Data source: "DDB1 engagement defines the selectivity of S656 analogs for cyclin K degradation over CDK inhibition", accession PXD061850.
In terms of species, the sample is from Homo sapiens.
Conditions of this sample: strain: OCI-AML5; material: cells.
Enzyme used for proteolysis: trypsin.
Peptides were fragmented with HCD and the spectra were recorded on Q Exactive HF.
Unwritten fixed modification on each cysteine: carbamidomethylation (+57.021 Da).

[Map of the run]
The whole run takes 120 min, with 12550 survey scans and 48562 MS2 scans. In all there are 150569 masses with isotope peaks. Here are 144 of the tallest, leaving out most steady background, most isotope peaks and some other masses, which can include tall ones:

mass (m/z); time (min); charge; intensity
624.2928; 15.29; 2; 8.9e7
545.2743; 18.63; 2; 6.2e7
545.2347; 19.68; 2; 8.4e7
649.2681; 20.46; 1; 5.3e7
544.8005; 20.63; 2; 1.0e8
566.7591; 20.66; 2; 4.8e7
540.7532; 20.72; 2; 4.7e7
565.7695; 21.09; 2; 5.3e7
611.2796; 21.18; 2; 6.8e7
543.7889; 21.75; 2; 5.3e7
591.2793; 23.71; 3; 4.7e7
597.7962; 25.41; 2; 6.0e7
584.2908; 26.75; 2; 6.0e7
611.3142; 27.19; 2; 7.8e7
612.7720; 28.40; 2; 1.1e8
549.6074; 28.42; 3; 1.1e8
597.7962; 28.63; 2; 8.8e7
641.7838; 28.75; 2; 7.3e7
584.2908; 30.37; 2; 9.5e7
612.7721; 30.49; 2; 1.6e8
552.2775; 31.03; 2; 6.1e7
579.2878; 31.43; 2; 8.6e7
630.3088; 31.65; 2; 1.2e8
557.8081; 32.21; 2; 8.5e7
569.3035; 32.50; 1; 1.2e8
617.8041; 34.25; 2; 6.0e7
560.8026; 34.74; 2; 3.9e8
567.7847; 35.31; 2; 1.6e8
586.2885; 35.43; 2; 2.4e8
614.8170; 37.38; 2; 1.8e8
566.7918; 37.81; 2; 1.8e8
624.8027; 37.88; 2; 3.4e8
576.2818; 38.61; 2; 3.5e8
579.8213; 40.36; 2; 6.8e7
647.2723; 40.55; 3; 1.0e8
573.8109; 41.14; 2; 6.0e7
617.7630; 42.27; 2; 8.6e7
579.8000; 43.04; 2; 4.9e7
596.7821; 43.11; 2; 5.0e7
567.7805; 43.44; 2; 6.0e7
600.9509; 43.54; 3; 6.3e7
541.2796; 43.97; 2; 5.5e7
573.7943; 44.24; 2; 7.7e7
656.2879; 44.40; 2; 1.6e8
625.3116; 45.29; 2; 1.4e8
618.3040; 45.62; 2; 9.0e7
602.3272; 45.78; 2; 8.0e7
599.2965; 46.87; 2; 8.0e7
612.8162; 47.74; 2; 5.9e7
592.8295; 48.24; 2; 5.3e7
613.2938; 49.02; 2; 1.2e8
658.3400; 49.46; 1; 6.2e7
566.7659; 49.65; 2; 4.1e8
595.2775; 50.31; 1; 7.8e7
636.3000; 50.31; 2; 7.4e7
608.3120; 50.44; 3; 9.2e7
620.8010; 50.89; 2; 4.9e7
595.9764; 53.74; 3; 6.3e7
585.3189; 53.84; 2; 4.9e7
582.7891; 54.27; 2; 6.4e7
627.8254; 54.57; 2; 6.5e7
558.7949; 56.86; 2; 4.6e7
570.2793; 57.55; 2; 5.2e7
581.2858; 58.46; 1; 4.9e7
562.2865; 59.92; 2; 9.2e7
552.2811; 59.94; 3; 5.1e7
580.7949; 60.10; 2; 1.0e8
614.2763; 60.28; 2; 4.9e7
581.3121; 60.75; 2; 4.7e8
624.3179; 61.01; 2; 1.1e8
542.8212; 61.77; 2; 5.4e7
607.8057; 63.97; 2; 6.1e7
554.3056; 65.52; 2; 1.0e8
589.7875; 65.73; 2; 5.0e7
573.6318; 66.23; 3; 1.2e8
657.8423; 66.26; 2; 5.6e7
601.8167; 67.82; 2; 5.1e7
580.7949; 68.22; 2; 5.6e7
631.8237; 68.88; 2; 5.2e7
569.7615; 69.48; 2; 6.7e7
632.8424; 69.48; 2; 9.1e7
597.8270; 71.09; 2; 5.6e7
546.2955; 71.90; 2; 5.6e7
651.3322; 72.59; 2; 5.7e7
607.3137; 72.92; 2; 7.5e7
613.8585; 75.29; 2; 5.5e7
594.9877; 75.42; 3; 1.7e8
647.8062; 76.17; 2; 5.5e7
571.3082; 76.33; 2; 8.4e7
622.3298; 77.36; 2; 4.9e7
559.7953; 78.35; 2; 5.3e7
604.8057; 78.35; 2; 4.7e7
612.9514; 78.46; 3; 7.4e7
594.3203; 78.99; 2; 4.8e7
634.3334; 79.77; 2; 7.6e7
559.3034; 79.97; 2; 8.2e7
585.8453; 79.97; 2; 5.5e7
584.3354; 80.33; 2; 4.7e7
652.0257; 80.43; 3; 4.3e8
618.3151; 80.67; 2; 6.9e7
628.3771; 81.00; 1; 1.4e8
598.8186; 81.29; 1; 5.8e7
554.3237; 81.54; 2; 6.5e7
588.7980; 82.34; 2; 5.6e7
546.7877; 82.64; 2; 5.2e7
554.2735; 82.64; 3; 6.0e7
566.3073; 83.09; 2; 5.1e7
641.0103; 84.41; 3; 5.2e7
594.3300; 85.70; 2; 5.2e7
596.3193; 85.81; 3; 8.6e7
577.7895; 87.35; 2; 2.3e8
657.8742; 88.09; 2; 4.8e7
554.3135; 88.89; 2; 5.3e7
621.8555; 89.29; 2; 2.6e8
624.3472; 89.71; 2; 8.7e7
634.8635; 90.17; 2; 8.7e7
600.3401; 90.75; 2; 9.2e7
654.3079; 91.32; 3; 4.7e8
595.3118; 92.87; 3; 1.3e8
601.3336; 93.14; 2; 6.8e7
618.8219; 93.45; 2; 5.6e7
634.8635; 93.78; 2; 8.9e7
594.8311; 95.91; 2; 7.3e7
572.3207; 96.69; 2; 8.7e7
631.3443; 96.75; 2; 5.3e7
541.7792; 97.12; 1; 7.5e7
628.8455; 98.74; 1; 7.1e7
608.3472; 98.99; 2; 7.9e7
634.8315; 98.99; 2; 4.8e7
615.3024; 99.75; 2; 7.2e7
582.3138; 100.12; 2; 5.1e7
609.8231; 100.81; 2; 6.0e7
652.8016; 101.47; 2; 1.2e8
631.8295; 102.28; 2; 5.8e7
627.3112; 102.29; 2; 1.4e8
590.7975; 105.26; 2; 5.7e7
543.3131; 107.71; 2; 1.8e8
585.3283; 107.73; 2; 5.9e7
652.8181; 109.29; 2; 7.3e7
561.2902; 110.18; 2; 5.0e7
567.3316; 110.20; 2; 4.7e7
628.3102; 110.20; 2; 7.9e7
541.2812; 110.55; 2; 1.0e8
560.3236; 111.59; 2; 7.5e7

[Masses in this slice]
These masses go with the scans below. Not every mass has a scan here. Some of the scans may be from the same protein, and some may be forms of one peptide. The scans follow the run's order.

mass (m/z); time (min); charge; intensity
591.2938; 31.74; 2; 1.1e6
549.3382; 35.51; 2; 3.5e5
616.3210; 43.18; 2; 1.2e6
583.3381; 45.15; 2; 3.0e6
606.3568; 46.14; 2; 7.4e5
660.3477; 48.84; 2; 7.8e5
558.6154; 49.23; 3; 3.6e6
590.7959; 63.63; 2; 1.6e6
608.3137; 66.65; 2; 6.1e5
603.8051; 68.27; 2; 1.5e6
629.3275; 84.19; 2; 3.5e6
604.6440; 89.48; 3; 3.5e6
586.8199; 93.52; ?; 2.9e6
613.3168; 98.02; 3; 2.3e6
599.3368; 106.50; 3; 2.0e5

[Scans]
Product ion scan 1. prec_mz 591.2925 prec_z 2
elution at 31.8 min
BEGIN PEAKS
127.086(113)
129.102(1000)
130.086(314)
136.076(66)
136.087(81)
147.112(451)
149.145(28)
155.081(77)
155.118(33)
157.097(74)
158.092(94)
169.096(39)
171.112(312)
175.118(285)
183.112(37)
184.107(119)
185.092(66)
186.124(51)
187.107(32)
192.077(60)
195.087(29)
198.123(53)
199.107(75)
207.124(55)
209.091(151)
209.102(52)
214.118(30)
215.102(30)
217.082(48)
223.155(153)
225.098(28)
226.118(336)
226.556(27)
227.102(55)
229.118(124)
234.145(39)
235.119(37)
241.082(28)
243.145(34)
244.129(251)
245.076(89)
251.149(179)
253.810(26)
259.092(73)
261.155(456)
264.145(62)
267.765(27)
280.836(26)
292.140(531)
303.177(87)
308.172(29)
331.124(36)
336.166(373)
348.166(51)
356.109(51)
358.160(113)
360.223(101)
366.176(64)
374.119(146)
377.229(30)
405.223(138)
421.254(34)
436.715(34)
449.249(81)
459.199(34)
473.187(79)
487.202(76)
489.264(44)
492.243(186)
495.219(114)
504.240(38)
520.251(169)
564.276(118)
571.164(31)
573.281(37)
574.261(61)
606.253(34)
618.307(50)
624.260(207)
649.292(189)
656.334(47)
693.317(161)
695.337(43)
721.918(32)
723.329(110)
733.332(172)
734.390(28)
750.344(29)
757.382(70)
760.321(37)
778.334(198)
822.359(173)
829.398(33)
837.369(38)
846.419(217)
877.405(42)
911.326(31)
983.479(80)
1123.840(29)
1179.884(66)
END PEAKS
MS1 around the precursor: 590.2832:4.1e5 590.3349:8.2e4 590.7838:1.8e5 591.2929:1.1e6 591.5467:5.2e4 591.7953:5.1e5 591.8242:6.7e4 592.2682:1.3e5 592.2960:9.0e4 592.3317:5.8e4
Assignment: [Delta:H(2)C(2)]-TAHLDEEVNK (prob. 0.90)
From: C-1-tetrahydrofolate synthase, cytoplasmic (MTHFD1, P11586)
Fragment ions:
mz,ion
129.102,y(1)-H2O
130.086,y(1)-NH3
147.112,y(1)
171.112,a(2)
199.107,b(2)
243.145,y(2)-H2O
244.129,y(2)-NH3
261.155,y(2)
308.172,a(3)
336.166,b(3)
356.109,int. DEE-H2O
358.160,int. LDE
360.223,y(3)
366.176,int. HLD
374.119,int. DEE
421.254,a(4)
449.249,b(4)
473.187,int. DEEV
487.202,int. LDEE
489.264,y(4)
492.243,y(8)²⁺
495.219,int. HLDE
564.276,b(5)
618.307,y(5)
693.317,b(6)
733.332,y(6)
822.359,b(7)
829.398,y(7)-NH3
846.419,y(7)
983.479,y(8)

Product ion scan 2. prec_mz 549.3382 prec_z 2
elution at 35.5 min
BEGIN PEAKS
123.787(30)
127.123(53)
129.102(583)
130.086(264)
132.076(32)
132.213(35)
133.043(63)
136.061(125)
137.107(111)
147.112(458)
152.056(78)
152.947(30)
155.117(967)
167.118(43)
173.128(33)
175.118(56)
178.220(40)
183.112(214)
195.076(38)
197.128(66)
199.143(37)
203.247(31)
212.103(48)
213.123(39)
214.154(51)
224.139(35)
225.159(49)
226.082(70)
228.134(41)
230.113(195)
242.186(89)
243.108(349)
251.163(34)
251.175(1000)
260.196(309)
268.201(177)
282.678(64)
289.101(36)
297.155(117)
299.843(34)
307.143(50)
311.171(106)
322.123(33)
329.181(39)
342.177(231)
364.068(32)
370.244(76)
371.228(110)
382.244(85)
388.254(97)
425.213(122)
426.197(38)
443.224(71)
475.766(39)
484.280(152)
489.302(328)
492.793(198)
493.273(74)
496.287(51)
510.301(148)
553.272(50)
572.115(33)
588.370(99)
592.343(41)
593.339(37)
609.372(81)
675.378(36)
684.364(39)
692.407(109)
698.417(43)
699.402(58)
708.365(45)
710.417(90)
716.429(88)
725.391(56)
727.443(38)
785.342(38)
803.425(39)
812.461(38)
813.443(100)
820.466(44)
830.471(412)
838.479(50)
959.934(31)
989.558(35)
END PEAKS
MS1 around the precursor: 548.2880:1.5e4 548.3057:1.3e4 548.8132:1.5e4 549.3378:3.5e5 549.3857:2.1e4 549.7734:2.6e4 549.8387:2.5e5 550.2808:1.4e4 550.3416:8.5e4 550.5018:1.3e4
Assignment: [Delta:H(2)C(2)]-LKNQVTQLK (prob. 0.90)
From: C-1-tetrahydrofolate synthase, cytoplasmic (MTHFD1, P11586)
Fragment ions:
mz,ion
129.102,y(1)-H2O
130.086,y(1)-NH3
147.112,y(1)
212.103,int. TQ-H2O
228.134,int. QV
230.113,int. TQ
242.186,y(2)-H2O
243.108,int. NQ
251.175,b(2)-NH3
260.196,y(2)
268.201,b(2)
311.171,int. QVT-H2O
329.181,int. QVT
342.177,int. NQV
370.244,y(3)-H2O
371.228,y(3)-NH3
382.244,b(3)
388.254,y(3)
443.224,int. NQVT
489.302,y(4)
493.273,b(4)-NH3
510.301,b(4)
588.370,y(5)
592.343,b(5)-NH3
609.372,b(5)
692.407,b(6)-H2O
698.417,y(6)-H2O
699.402,y(6)-NH3
710.417,b(6)
716.429,y(6)
812.461,y(7)-H2O
813.443,y(7)-NH3
820.466,b(7)-H2O
830.471,y(7)
838.479,b(7)

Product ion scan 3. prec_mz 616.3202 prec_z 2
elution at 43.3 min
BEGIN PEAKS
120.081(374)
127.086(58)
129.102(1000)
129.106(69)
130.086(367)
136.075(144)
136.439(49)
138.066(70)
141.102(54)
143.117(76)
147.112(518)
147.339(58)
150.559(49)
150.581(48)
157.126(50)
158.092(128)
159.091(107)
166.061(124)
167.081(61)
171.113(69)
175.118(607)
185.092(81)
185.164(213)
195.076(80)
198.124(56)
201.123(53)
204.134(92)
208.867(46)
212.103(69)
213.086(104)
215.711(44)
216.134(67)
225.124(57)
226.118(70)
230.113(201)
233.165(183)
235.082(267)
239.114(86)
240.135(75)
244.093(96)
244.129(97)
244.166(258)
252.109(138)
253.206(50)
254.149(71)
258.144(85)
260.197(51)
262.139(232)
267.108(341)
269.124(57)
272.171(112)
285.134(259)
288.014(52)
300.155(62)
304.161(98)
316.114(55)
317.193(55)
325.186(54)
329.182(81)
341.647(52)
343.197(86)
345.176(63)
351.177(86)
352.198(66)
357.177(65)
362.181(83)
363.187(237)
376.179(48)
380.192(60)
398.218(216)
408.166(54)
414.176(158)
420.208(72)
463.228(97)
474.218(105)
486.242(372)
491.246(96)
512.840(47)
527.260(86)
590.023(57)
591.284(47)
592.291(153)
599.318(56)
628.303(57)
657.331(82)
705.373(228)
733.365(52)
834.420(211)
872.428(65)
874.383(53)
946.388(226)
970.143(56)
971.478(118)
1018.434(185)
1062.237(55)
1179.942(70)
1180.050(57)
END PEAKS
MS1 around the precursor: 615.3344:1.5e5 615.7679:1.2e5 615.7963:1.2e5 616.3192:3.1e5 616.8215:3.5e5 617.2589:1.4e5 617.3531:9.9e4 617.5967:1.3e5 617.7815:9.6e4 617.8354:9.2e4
Assignment: IFHELTQTDK (prob. 0.99)
From: C-1-tetrahydrofolate synthase, cytoplasmic (MTHFD1, P11586)
Fragment ions:
mz,ion
120.081,immonium F
129.102,y(1)-H2O
130.086,y(1)-NH3
147.112,y(1)
233.165,a(2)
244.129,y(2)-H2O
262.139,y(2)
325.186,int. LTQ-H2O
343.197,int. LTQ
345.176,y(3)-H2O
362.181,int. HEL-H2O
363.187,y(3)
380.192,int. HEL
398.218,b(3)
414.176,int. FHE
474.218,y(4)-NH3
486.242,y(8)²⁺
491.246,y(4)
527.260,b(4)
592.291,y(5)
705.373,y(6)
834.420,y(7)
971.478,y(8)

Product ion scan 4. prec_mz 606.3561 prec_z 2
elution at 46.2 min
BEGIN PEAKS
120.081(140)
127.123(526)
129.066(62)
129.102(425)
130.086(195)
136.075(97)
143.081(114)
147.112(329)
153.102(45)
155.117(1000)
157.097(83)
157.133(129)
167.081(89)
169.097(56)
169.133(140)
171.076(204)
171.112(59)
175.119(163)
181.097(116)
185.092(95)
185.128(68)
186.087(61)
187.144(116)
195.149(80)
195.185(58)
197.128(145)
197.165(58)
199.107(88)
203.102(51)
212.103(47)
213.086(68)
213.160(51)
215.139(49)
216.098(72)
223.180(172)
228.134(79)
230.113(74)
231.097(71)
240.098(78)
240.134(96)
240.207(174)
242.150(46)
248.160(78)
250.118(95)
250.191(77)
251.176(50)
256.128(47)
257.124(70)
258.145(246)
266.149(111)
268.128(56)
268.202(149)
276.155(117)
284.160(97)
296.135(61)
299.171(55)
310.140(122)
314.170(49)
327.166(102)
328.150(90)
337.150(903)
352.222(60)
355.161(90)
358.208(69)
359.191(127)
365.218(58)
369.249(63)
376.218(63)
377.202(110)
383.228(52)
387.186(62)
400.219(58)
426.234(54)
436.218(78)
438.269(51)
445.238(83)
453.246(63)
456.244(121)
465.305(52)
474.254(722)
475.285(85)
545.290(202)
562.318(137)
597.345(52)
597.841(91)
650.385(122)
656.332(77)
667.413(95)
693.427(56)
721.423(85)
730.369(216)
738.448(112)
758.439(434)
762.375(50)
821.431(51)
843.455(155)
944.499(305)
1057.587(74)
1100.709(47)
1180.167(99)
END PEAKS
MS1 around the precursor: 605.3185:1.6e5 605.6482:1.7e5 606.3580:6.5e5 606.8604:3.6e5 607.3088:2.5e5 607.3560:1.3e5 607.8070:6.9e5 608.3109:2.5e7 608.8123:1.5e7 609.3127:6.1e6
Assignment: [Delta:H(2)C(2)]-KITIGQAPTEK (prob. 0.90)
From: C-1-tetrahydrofolate synthase, cytoplasmic (MTHFD1, P11586)
Fragment ions:
mz,ion
127.123,a(1)
129.102,y(1)-H2O
130.086,y(1)-NH3
147.112,y(1)
155.117,b(1)
169.097,int. AP
171.112,int. IG
181.097,int. PT-H2O
186.087,int. GQ
187.144,int. IT-CO
197.128,int. IT-H2O
199.107,int. PT
203.102,int. TE-CO
213.086,int. TE-H2O
215.139,int. IT
231.097,int. TE
240.207,a(2)
250.191,b(2)-H2O
251.176,b(2)-NH3
257.124,int. GQA
258.145,y(2)-H2O
268.202,b(2)
276.155,y(2)
299.171,int. IGQ
310.140,int. PTE-H2O
328.150,int. PTE
352.222,b(3)-NH3
359.191,y(3)-H2O
369.249,b(3)
377.202,y(3)
400.219,int. TIGQ
456.244,y(4)-H2O
465.305,b(4)-NH3
474.254,y(4)
545.290,y(5)
597.345,precursor-H2O²⁺
597.841,precursor-NH3²⁺
650.385,b(6)-NH3
667.413,b(6)
721.423,b(7)-NH3
730.369,y(7)
738.448,b(7)
843.455,y(8)
944.499,y(9)
1057.587,y(10)

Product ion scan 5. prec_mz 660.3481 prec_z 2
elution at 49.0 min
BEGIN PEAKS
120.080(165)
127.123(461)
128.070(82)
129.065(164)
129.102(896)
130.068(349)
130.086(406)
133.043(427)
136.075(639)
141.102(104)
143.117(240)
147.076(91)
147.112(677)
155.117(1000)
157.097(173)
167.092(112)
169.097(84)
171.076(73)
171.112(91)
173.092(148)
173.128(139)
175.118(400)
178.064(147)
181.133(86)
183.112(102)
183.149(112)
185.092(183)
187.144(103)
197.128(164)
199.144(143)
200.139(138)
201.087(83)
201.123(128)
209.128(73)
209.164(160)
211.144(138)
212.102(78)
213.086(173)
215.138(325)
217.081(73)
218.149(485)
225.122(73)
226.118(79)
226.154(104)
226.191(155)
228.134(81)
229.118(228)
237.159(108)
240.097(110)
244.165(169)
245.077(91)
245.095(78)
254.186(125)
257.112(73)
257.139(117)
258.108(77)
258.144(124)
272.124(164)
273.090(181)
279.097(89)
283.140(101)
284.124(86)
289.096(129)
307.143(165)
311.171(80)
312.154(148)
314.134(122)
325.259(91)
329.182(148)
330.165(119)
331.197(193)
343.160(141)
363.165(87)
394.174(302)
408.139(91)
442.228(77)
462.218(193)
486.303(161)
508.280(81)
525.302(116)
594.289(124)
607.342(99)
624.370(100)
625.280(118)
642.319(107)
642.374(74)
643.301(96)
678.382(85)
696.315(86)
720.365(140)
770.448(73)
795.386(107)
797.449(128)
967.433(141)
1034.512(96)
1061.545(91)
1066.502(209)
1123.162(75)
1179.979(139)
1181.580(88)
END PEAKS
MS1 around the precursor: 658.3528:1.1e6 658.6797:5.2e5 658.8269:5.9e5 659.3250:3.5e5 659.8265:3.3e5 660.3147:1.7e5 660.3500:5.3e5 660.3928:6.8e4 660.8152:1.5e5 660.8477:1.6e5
Assignment: [Delta:H(2)C(2)]-KVVGDVAYDEAK (prob. 0.90)
From: C-1-tetrahydrofolate synthase, cytoplasmic (MTHFD1, P11586)
Fragment ions:
mz,ion
127.123,a(1)
129.102,y(1)-H2O
130.086,y(1)-NH3
136.075,immonium Y
147.112,y(1)
155.117,b(1)
200.139,y(2)-H2O
201.123,y(2)-NH3
218.149,y(2)
226.191,a(2)
237.159,b(2)-NH3
254.186,b(2)
272.124,int. VGD
325.259,a(3)
329.182,y(3)-H2O
330.165,y(3)-NH3
343.160,int. GDVA
408.139,int. YDE
462.218,y(4)
508.280,b(5)-NH3
525.302,b(5)
607.342,b(6)-NH3
624.370,b(6)
625.280,y(5)
678.382,b(7)-NH3
696.315,y(6)
795.386,y(7)
967.433,y(9)
1066.502,y(10)

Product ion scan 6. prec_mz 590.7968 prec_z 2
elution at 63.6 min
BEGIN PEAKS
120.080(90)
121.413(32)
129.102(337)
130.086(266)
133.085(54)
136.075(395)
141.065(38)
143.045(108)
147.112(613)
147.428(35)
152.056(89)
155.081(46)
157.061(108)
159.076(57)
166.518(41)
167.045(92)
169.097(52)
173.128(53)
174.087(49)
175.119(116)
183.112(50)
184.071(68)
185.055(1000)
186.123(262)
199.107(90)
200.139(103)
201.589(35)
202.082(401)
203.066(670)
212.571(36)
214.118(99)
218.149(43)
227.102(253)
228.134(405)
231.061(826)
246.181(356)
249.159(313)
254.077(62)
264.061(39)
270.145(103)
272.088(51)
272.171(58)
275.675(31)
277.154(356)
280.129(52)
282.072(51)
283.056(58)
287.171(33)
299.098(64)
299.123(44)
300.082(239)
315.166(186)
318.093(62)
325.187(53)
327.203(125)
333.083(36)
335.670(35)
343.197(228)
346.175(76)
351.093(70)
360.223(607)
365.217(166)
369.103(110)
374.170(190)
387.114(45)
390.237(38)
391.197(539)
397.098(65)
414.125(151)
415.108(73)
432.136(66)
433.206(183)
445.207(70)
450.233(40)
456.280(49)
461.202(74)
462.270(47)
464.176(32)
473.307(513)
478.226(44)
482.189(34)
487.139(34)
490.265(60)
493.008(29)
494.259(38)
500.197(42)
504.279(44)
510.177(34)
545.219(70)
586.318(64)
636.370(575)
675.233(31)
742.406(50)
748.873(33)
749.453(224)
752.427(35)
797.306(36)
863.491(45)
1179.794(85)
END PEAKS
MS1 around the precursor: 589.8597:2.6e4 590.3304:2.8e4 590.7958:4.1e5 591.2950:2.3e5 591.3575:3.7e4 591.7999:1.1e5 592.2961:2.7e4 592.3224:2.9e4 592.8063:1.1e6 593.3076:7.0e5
Assignment: DDSNLYINVK (prob. 0.99)
From: C-1-tetrahydrofolate synthase, cytoplasmic (MTHFD1, P11586)
Fragment ions:
mz,ion
129.102,y(1)-H2O
130.086,y(1)-NH3
136.075,immonium Y
147.112,y(1)
174.087,int. SN-CO
184.071,int. SN-H2O
186.123,int. NV-CO
200.139,int. NL-CO
202.082,int. SN
203.066,a(2)
214.118,int. NV
228.134,int. NL
231.061,b(2)
246.181,y(2)
249.159,int. LY-CO
277.154,int. LY
300.082,b(3)-H2O
315.166,int. SNL
318.093,b(3)
327.203,int. INV
343.197,y(3)-NH3
360.223,y(3)
390.237,int. LYI
391.197,int. NLY
414.125,b(4)-H2O
415.108,b(4)-NH3
432.136,b(4)
456.280,y(4)-NH3
473.307,y(4)
478.226,int. SNLY
490.265,int. YINV
504.279,int. NLYI
545.219,b(5)
636.370,y(5)
749.453,y(6)
863.491,y(7)

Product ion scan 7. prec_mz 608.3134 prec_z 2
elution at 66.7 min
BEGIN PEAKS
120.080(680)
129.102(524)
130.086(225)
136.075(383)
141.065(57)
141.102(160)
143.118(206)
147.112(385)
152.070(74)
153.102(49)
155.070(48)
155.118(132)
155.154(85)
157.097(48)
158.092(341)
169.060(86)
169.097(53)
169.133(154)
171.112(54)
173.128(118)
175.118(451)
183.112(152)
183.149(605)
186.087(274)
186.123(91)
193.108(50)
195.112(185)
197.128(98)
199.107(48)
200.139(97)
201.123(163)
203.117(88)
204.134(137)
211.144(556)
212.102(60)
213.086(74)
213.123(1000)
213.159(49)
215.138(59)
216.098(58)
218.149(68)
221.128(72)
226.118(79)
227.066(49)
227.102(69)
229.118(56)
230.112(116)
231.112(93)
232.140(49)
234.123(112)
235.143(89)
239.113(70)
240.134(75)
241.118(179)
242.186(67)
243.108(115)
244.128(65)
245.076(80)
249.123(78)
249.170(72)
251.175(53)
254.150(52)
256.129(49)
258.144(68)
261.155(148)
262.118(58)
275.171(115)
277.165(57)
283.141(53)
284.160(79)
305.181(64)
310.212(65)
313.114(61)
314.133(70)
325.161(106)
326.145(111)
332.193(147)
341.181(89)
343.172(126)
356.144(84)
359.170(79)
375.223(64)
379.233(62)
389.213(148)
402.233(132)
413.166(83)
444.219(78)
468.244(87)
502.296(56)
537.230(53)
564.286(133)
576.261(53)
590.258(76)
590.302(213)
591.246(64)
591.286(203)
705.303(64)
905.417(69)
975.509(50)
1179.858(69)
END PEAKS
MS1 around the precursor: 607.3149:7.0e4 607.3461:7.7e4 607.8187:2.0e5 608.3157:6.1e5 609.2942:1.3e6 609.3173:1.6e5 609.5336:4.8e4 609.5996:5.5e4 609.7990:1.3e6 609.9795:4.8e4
Assignment: [Delta:H(2)C(2)]-DVDGLTSINAGK (prob. 0.85)
From: C-1-tetrahydrofolate synthase, cytoplasmic (MTHFD1, P11586)
Fragment ions:
mz,ion
129.102,y(1)-H2O
130.086,y(1)-NH3
147.112,y(1)
186.123,y(2)-H2O
204.134,y(2)
213.123,a(2)
241.118,b(2)
243.108,int. NAG
258.144,y(3)-NH3
275.171,y(3)
356.144,b(3)
389.213,y(4)
402.233,y(8)²⁺
413.166,b(4)
502.296,y(5)
975.509,y(10)

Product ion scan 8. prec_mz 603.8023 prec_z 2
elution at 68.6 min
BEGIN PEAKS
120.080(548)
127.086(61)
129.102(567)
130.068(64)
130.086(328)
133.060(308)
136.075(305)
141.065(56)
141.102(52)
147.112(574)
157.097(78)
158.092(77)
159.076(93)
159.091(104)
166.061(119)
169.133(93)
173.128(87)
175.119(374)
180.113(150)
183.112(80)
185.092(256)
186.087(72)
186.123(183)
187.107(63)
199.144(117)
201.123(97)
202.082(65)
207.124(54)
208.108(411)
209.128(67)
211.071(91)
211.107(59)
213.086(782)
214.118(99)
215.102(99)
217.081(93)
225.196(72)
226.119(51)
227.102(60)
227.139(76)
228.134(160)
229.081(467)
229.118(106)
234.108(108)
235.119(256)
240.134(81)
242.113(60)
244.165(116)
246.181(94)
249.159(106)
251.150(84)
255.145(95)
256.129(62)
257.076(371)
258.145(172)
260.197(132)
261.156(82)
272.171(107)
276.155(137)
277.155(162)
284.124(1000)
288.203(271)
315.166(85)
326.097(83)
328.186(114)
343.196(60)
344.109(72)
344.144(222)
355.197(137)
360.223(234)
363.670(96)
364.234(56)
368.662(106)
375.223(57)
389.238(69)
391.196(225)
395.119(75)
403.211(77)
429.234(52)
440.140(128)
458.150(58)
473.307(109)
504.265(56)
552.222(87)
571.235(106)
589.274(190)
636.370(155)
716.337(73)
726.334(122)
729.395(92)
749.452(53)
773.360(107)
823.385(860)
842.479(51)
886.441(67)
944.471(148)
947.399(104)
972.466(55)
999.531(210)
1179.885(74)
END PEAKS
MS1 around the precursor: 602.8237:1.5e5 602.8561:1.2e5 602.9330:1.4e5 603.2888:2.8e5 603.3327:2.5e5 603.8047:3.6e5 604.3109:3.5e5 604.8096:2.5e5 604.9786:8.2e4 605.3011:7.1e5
Relative to scan 6, this peptide measures about 26.01 Da heavier. The peaks in common include that scan's y(1), y(2), y(3), y(4), y(5) and y(6). Moved by the same mass: scan 6's b(2) to 257.076, b(3) to 344.109, b(4) to 458.150, b(5) to 571.235.
Assignment: [Delta:H(2)C(2)]-DDSNLYINVK (prob. 0.85)
From: C-1-tetrahydrofolate synthase, cytoplasmic (MTHFD1, P11586)
Fragment ions:
mz,ion
129.102,y(1)-H2O
130.086,y(1)-NH3
136.075,immonium Y
147.112,y(1)
229.081,a(2)
246.181,y(2)
257.076,b(2)
315.166,int. SNL
326.097,b(3)-H2O
343.196,y(3)-NH3
344.109,b(3)
360.223,y(3)
391.196,int. NLY
440.140,b(4)-H2O
458.150,b(4)
473.307,y(4)
571.235,b(5)
636.370,y(5)
749.452,y(6)

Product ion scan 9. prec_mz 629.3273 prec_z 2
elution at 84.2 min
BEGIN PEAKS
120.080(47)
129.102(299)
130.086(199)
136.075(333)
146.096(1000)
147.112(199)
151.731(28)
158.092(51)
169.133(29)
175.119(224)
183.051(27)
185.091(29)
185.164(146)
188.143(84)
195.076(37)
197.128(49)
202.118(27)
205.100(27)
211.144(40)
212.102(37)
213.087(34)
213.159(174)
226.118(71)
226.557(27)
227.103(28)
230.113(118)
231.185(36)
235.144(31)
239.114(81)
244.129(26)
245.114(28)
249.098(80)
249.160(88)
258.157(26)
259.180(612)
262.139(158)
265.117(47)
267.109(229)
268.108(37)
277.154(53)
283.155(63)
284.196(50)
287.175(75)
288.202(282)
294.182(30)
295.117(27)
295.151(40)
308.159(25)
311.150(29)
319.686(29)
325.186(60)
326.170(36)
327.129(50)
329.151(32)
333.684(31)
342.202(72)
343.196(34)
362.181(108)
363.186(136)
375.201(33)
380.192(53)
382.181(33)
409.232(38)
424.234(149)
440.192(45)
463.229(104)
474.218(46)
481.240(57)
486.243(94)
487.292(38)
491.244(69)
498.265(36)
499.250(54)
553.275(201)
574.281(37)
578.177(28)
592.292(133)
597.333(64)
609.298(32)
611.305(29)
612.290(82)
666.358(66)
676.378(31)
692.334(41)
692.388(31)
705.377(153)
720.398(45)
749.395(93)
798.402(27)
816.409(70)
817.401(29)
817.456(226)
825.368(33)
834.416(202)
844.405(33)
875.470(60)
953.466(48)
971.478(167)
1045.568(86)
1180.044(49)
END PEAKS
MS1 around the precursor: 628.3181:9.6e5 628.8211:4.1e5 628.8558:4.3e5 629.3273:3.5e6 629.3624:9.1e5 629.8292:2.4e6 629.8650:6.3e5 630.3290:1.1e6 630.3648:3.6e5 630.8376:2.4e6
Compared with scan 3, this peptide measures about 26.01 Da heavier. The peaks in common include that scan's y(2), y(3), y(4), y(5), y(6), y(7), y(8) and y(8)²⁺. Shifted by that mass: scan 3's b(3) to 424.234, b(4) to 553.275.
Assignment: [Delta:H(2)C(2)]-IFHELTQTDK (prob. 0.90)
From: C-1-tetrahydrofolate synthase, cytoplasmic (MTHFD1, P11586)
Fragment ions:
mz,ion
120.080,immonium F
129.102,y(1)-H2O
130.086,y(1)-NH3
147.112,y(1)
244.129,y(2)-H2O
245.114,y(2)-NH3
259.180,a(2)
262.139,y(2)
287.175,b(2)
325.186,int. LTQ-H2O
333.684,b(5)²⁺
343.196,int. LTQ
362.181,int. HEL-H2O
363.186,y(3)
375.201,b(6)-H2O²⁺
380.192,int. HEL
424.234,b(3)
474.218,y(4)-NH3
481.240,int. HELT
486.243,y(8)²⁺
491.244,y(4)
553.275,b(4)
574.281,y(5)-H2O
592.292,y(5)
666.358,b(5)
705.377,y(6)
749.395,b(6)-H2O
816.409,y(7)-H2O
834.416,y(7)
953.466,y(8)-H2O
971.478,y(8)

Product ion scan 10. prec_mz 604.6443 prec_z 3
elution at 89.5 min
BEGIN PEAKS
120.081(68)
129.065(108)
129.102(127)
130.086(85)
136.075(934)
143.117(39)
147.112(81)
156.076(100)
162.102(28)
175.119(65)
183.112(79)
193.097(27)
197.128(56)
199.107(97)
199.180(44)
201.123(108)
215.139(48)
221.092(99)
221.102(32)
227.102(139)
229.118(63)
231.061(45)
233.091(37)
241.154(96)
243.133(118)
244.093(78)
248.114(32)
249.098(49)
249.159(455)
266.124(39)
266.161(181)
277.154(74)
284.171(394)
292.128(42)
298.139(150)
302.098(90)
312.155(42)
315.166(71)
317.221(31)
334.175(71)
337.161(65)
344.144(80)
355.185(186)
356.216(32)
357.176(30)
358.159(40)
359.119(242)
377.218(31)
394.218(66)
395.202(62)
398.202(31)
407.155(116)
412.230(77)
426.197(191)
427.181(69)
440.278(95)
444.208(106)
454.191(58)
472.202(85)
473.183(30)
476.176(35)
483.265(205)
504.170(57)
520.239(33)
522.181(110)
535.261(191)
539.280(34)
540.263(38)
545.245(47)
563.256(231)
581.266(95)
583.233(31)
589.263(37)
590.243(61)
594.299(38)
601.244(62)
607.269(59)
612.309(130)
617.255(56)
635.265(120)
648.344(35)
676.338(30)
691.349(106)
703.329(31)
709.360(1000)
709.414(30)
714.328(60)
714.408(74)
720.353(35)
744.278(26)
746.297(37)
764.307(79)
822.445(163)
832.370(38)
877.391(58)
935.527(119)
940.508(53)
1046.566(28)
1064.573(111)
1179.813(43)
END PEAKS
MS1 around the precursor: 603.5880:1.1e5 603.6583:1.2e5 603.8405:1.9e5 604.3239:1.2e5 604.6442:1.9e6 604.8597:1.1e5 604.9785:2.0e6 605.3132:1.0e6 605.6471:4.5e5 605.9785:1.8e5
Assignment: IYGADDIELLPEAQHK (prob. 0.99)
From: C-1-tetrahydrofolate synthase, cytoplasmic (MTHFD1, P11586)
Fragment ions:
mz,ion
129.065,int. GA
129.102,y(1)-H2O
130.086,y(1)-NH3
136.075,immonium Y
147.112,y(1)
193.097,int. YG-CO
199.107,int. PE-CO
201.123,int. DI-CO
215.139,int. IE-CO
221.092,int. YG
227.102,int. PE
229.118,int. DI
231.061,int. DD
243.133,int. IE
244.093,int. GAD
249.159,a(2)
266.124,int. QH
266.161,y(2)-H2O
277.154,b(2)
284.171,y(2)
292.128,int. YGA
298.139,int. PEA
302.098,int. ADD
334.175,b(3)
337.161,int. AQH
344.144,int. DDI
355.185,y(6)²⁺
356.216,int. IEL
358.159,int. DIE
359.119,int. GADD
394.218,y(3)-H2O
395.202,y(3)-NH3
407.155,int. YGAD
412.230,y(3)
426.197,int. PEAQ
473.183,int. DDIE
483.265,y(4)
520.239,b(5)
563.256,int. PEAQH
594.299,y(5)-H2O
607.269,a(6)
612.309,y(5)
617.255,b(6)-H2O
635.265,b(6)
691.349,y(6)-H2O
709.360,y(6)
822.445,y(7)
877.391,b(8)
935.527,y(8)
1046.566,y(9)-H2O
1064.573,y(9)

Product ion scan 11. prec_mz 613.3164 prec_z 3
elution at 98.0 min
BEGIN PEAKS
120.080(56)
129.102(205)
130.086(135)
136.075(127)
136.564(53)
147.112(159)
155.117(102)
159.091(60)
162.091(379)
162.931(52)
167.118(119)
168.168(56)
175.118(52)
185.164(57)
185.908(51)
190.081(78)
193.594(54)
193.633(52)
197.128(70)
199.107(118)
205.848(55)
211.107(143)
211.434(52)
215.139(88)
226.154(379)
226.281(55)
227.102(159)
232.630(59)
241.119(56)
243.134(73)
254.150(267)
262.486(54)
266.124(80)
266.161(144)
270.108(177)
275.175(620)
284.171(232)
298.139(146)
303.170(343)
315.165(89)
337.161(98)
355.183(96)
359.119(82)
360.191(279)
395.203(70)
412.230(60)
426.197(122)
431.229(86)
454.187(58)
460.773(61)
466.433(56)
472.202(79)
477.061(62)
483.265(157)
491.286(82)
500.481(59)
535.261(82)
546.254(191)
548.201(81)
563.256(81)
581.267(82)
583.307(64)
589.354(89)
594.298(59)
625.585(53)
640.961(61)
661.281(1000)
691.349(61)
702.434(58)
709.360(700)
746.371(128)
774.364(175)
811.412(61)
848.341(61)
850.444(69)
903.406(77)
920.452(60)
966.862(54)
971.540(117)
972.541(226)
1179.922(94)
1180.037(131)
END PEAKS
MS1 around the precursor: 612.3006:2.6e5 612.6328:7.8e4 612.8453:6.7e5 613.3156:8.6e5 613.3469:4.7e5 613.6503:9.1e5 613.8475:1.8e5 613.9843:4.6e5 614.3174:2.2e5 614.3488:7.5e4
Against scan 10, this peptide measures about 26.02 Da heavier. Recurring here: scan 10's y(1), y(2), y(3), y(4), y(6) and y(6)²⁺. Shifted by that mass: that scan's b(2) to 303.170, b(3) to 360.191, b(5) to 546.254, b(6) to 661.281, b(8) to 903.406.
Assignment: [Delta:H(2)C(2)]-IYGADDIELLPEAQHK (prob. 0.90)
From: C-1-tetrahydrofolate synthase, cytoplasmic (MTHFD1, P11586)
Fragment ions:
mz,ion
129.102,y(1)-H2O
130.086,y(1)-NH3
136.075,immonium Y
147.112,y(1)
199.107,int. PE-CO
215.139,int. IE-CO
227.102,int. PE
243.134,int. IE
266.124,int. QH
266.161,y(2)-H2O
275.175,a(2)
284.171,y(2)
298.139,int. PEA
303.170,b(2)
337.161,int. AQH
355.183,y(6)²⁺
359.119,int. GADD
360.191,b(3)
395.203,y(3)-NH3
412.230,y(3)
426.197,int. PEAQ
431.229,b(4)
483.265,y(4)
546.254,b(5)
563.256,int. PEAQH
594.298,y(5)-H2O
661.281,b(6)
691.349,y(6)-H2O
709.360,y(6)
746.371,a(7)
774.364,b(7)
903.406,b(8)

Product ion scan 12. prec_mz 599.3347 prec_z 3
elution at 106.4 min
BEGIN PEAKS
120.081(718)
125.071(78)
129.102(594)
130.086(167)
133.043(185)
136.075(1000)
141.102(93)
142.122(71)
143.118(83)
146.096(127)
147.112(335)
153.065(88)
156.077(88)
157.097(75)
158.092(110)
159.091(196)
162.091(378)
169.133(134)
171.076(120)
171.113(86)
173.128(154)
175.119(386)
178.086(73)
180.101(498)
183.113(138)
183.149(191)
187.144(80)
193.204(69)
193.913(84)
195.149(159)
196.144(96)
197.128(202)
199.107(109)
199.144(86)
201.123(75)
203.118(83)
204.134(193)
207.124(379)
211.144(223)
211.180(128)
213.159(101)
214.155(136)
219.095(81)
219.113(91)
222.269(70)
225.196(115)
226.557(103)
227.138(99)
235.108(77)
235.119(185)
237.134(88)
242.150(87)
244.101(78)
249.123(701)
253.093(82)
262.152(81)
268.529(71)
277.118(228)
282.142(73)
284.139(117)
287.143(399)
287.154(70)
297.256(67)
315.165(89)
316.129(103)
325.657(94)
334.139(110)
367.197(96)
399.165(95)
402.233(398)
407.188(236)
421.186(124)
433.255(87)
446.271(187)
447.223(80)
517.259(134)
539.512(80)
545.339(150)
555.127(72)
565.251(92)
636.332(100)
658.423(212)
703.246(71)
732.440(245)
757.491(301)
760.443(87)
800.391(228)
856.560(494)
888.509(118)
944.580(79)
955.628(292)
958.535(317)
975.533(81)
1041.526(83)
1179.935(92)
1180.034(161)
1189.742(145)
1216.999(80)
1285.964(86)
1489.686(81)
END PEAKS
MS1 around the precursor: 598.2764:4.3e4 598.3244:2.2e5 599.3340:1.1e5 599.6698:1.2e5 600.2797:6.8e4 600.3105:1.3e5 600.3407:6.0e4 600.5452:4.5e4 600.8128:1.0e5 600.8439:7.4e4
Assignment: [Delta:H(2)C(2)]-YSGLCPHVVVLVATVR (prob. 0.85)
From: C-1-tetrahydrofolate synthase, cytoplasmic (MTHFD1, P11586)
Fragment ions:
mz,ion
133.043,immonium C(cam)
136.075,immonium Y
158.092,y(1)-NH3
162.091,a(1)
175.119,y(1)
249.123,a(2)
277.118,b(2)
316.129,b(3)-H2O
334.139,b(3)
421.186,b(7)²⁺
433.255,int. PHVV
446.271,y(4)
447.223,b(4)
545.339,y(5)
658.423,y(6)
757.491,y(7)
760.443,y(14)²⁺
856.560,y(8)
955.628,y(9)
1189.742,y(11)

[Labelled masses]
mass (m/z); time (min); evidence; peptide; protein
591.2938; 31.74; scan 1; [Delta:H(2)C(2)]-TAHLDEEVNK; MTHFD1
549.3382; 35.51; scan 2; [Delta:H(2)C(2)]-LKNQVTQLK; MTHFD1
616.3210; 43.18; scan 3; IFHELTQTDK; MTHFD1
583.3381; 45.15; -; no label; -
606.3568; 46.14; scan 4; [Delta:H(2)C(2)]-KITIGQAPTEK; MTHFD1
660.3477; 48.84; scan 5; [Delta:H(2)C(2)]-KVVGDVAYDEAK; MTHFD1
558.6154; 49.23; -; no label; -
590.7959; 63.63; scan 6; DDSNLYINVK; MTHFD1
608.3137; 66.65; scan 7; [Delta:H(2)C(2)]-DVDGLTSINAGK; MTHFD1
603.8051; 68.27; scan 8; [Delta:H(2)C(2)]-DDSNLYINVK; MTHFD1
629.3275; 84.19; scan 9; [Delta:H(2)C(2)]-IFHELTQTDK; MTHFD1
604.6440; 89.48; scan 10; IYGADDIELLPEAQHK; MTHFD1
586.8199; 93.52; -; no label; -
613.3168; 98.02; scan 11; [Delta:H(2)C(2)]-IYGADDIELLPEAQHK; MTHFD1
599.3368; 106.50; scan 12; [Delta:H(2)C(2)]-YSGLCPHVVVLVATVR; MTHFD1

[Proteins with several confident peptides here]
- Scans 1, 2, 3, 4, 5, 6, 7, 8, 9, 10, 11 and 12: 9 peptides of C-1-tetrahydrofolate synthase, cytoplasmic (MTHFD1, P11586). These scans cover residues 20-28, 47-56, 123-134, 199-208, 251-262, 464-473, 543-553, 687-702 and 833-848 of its 935 residues.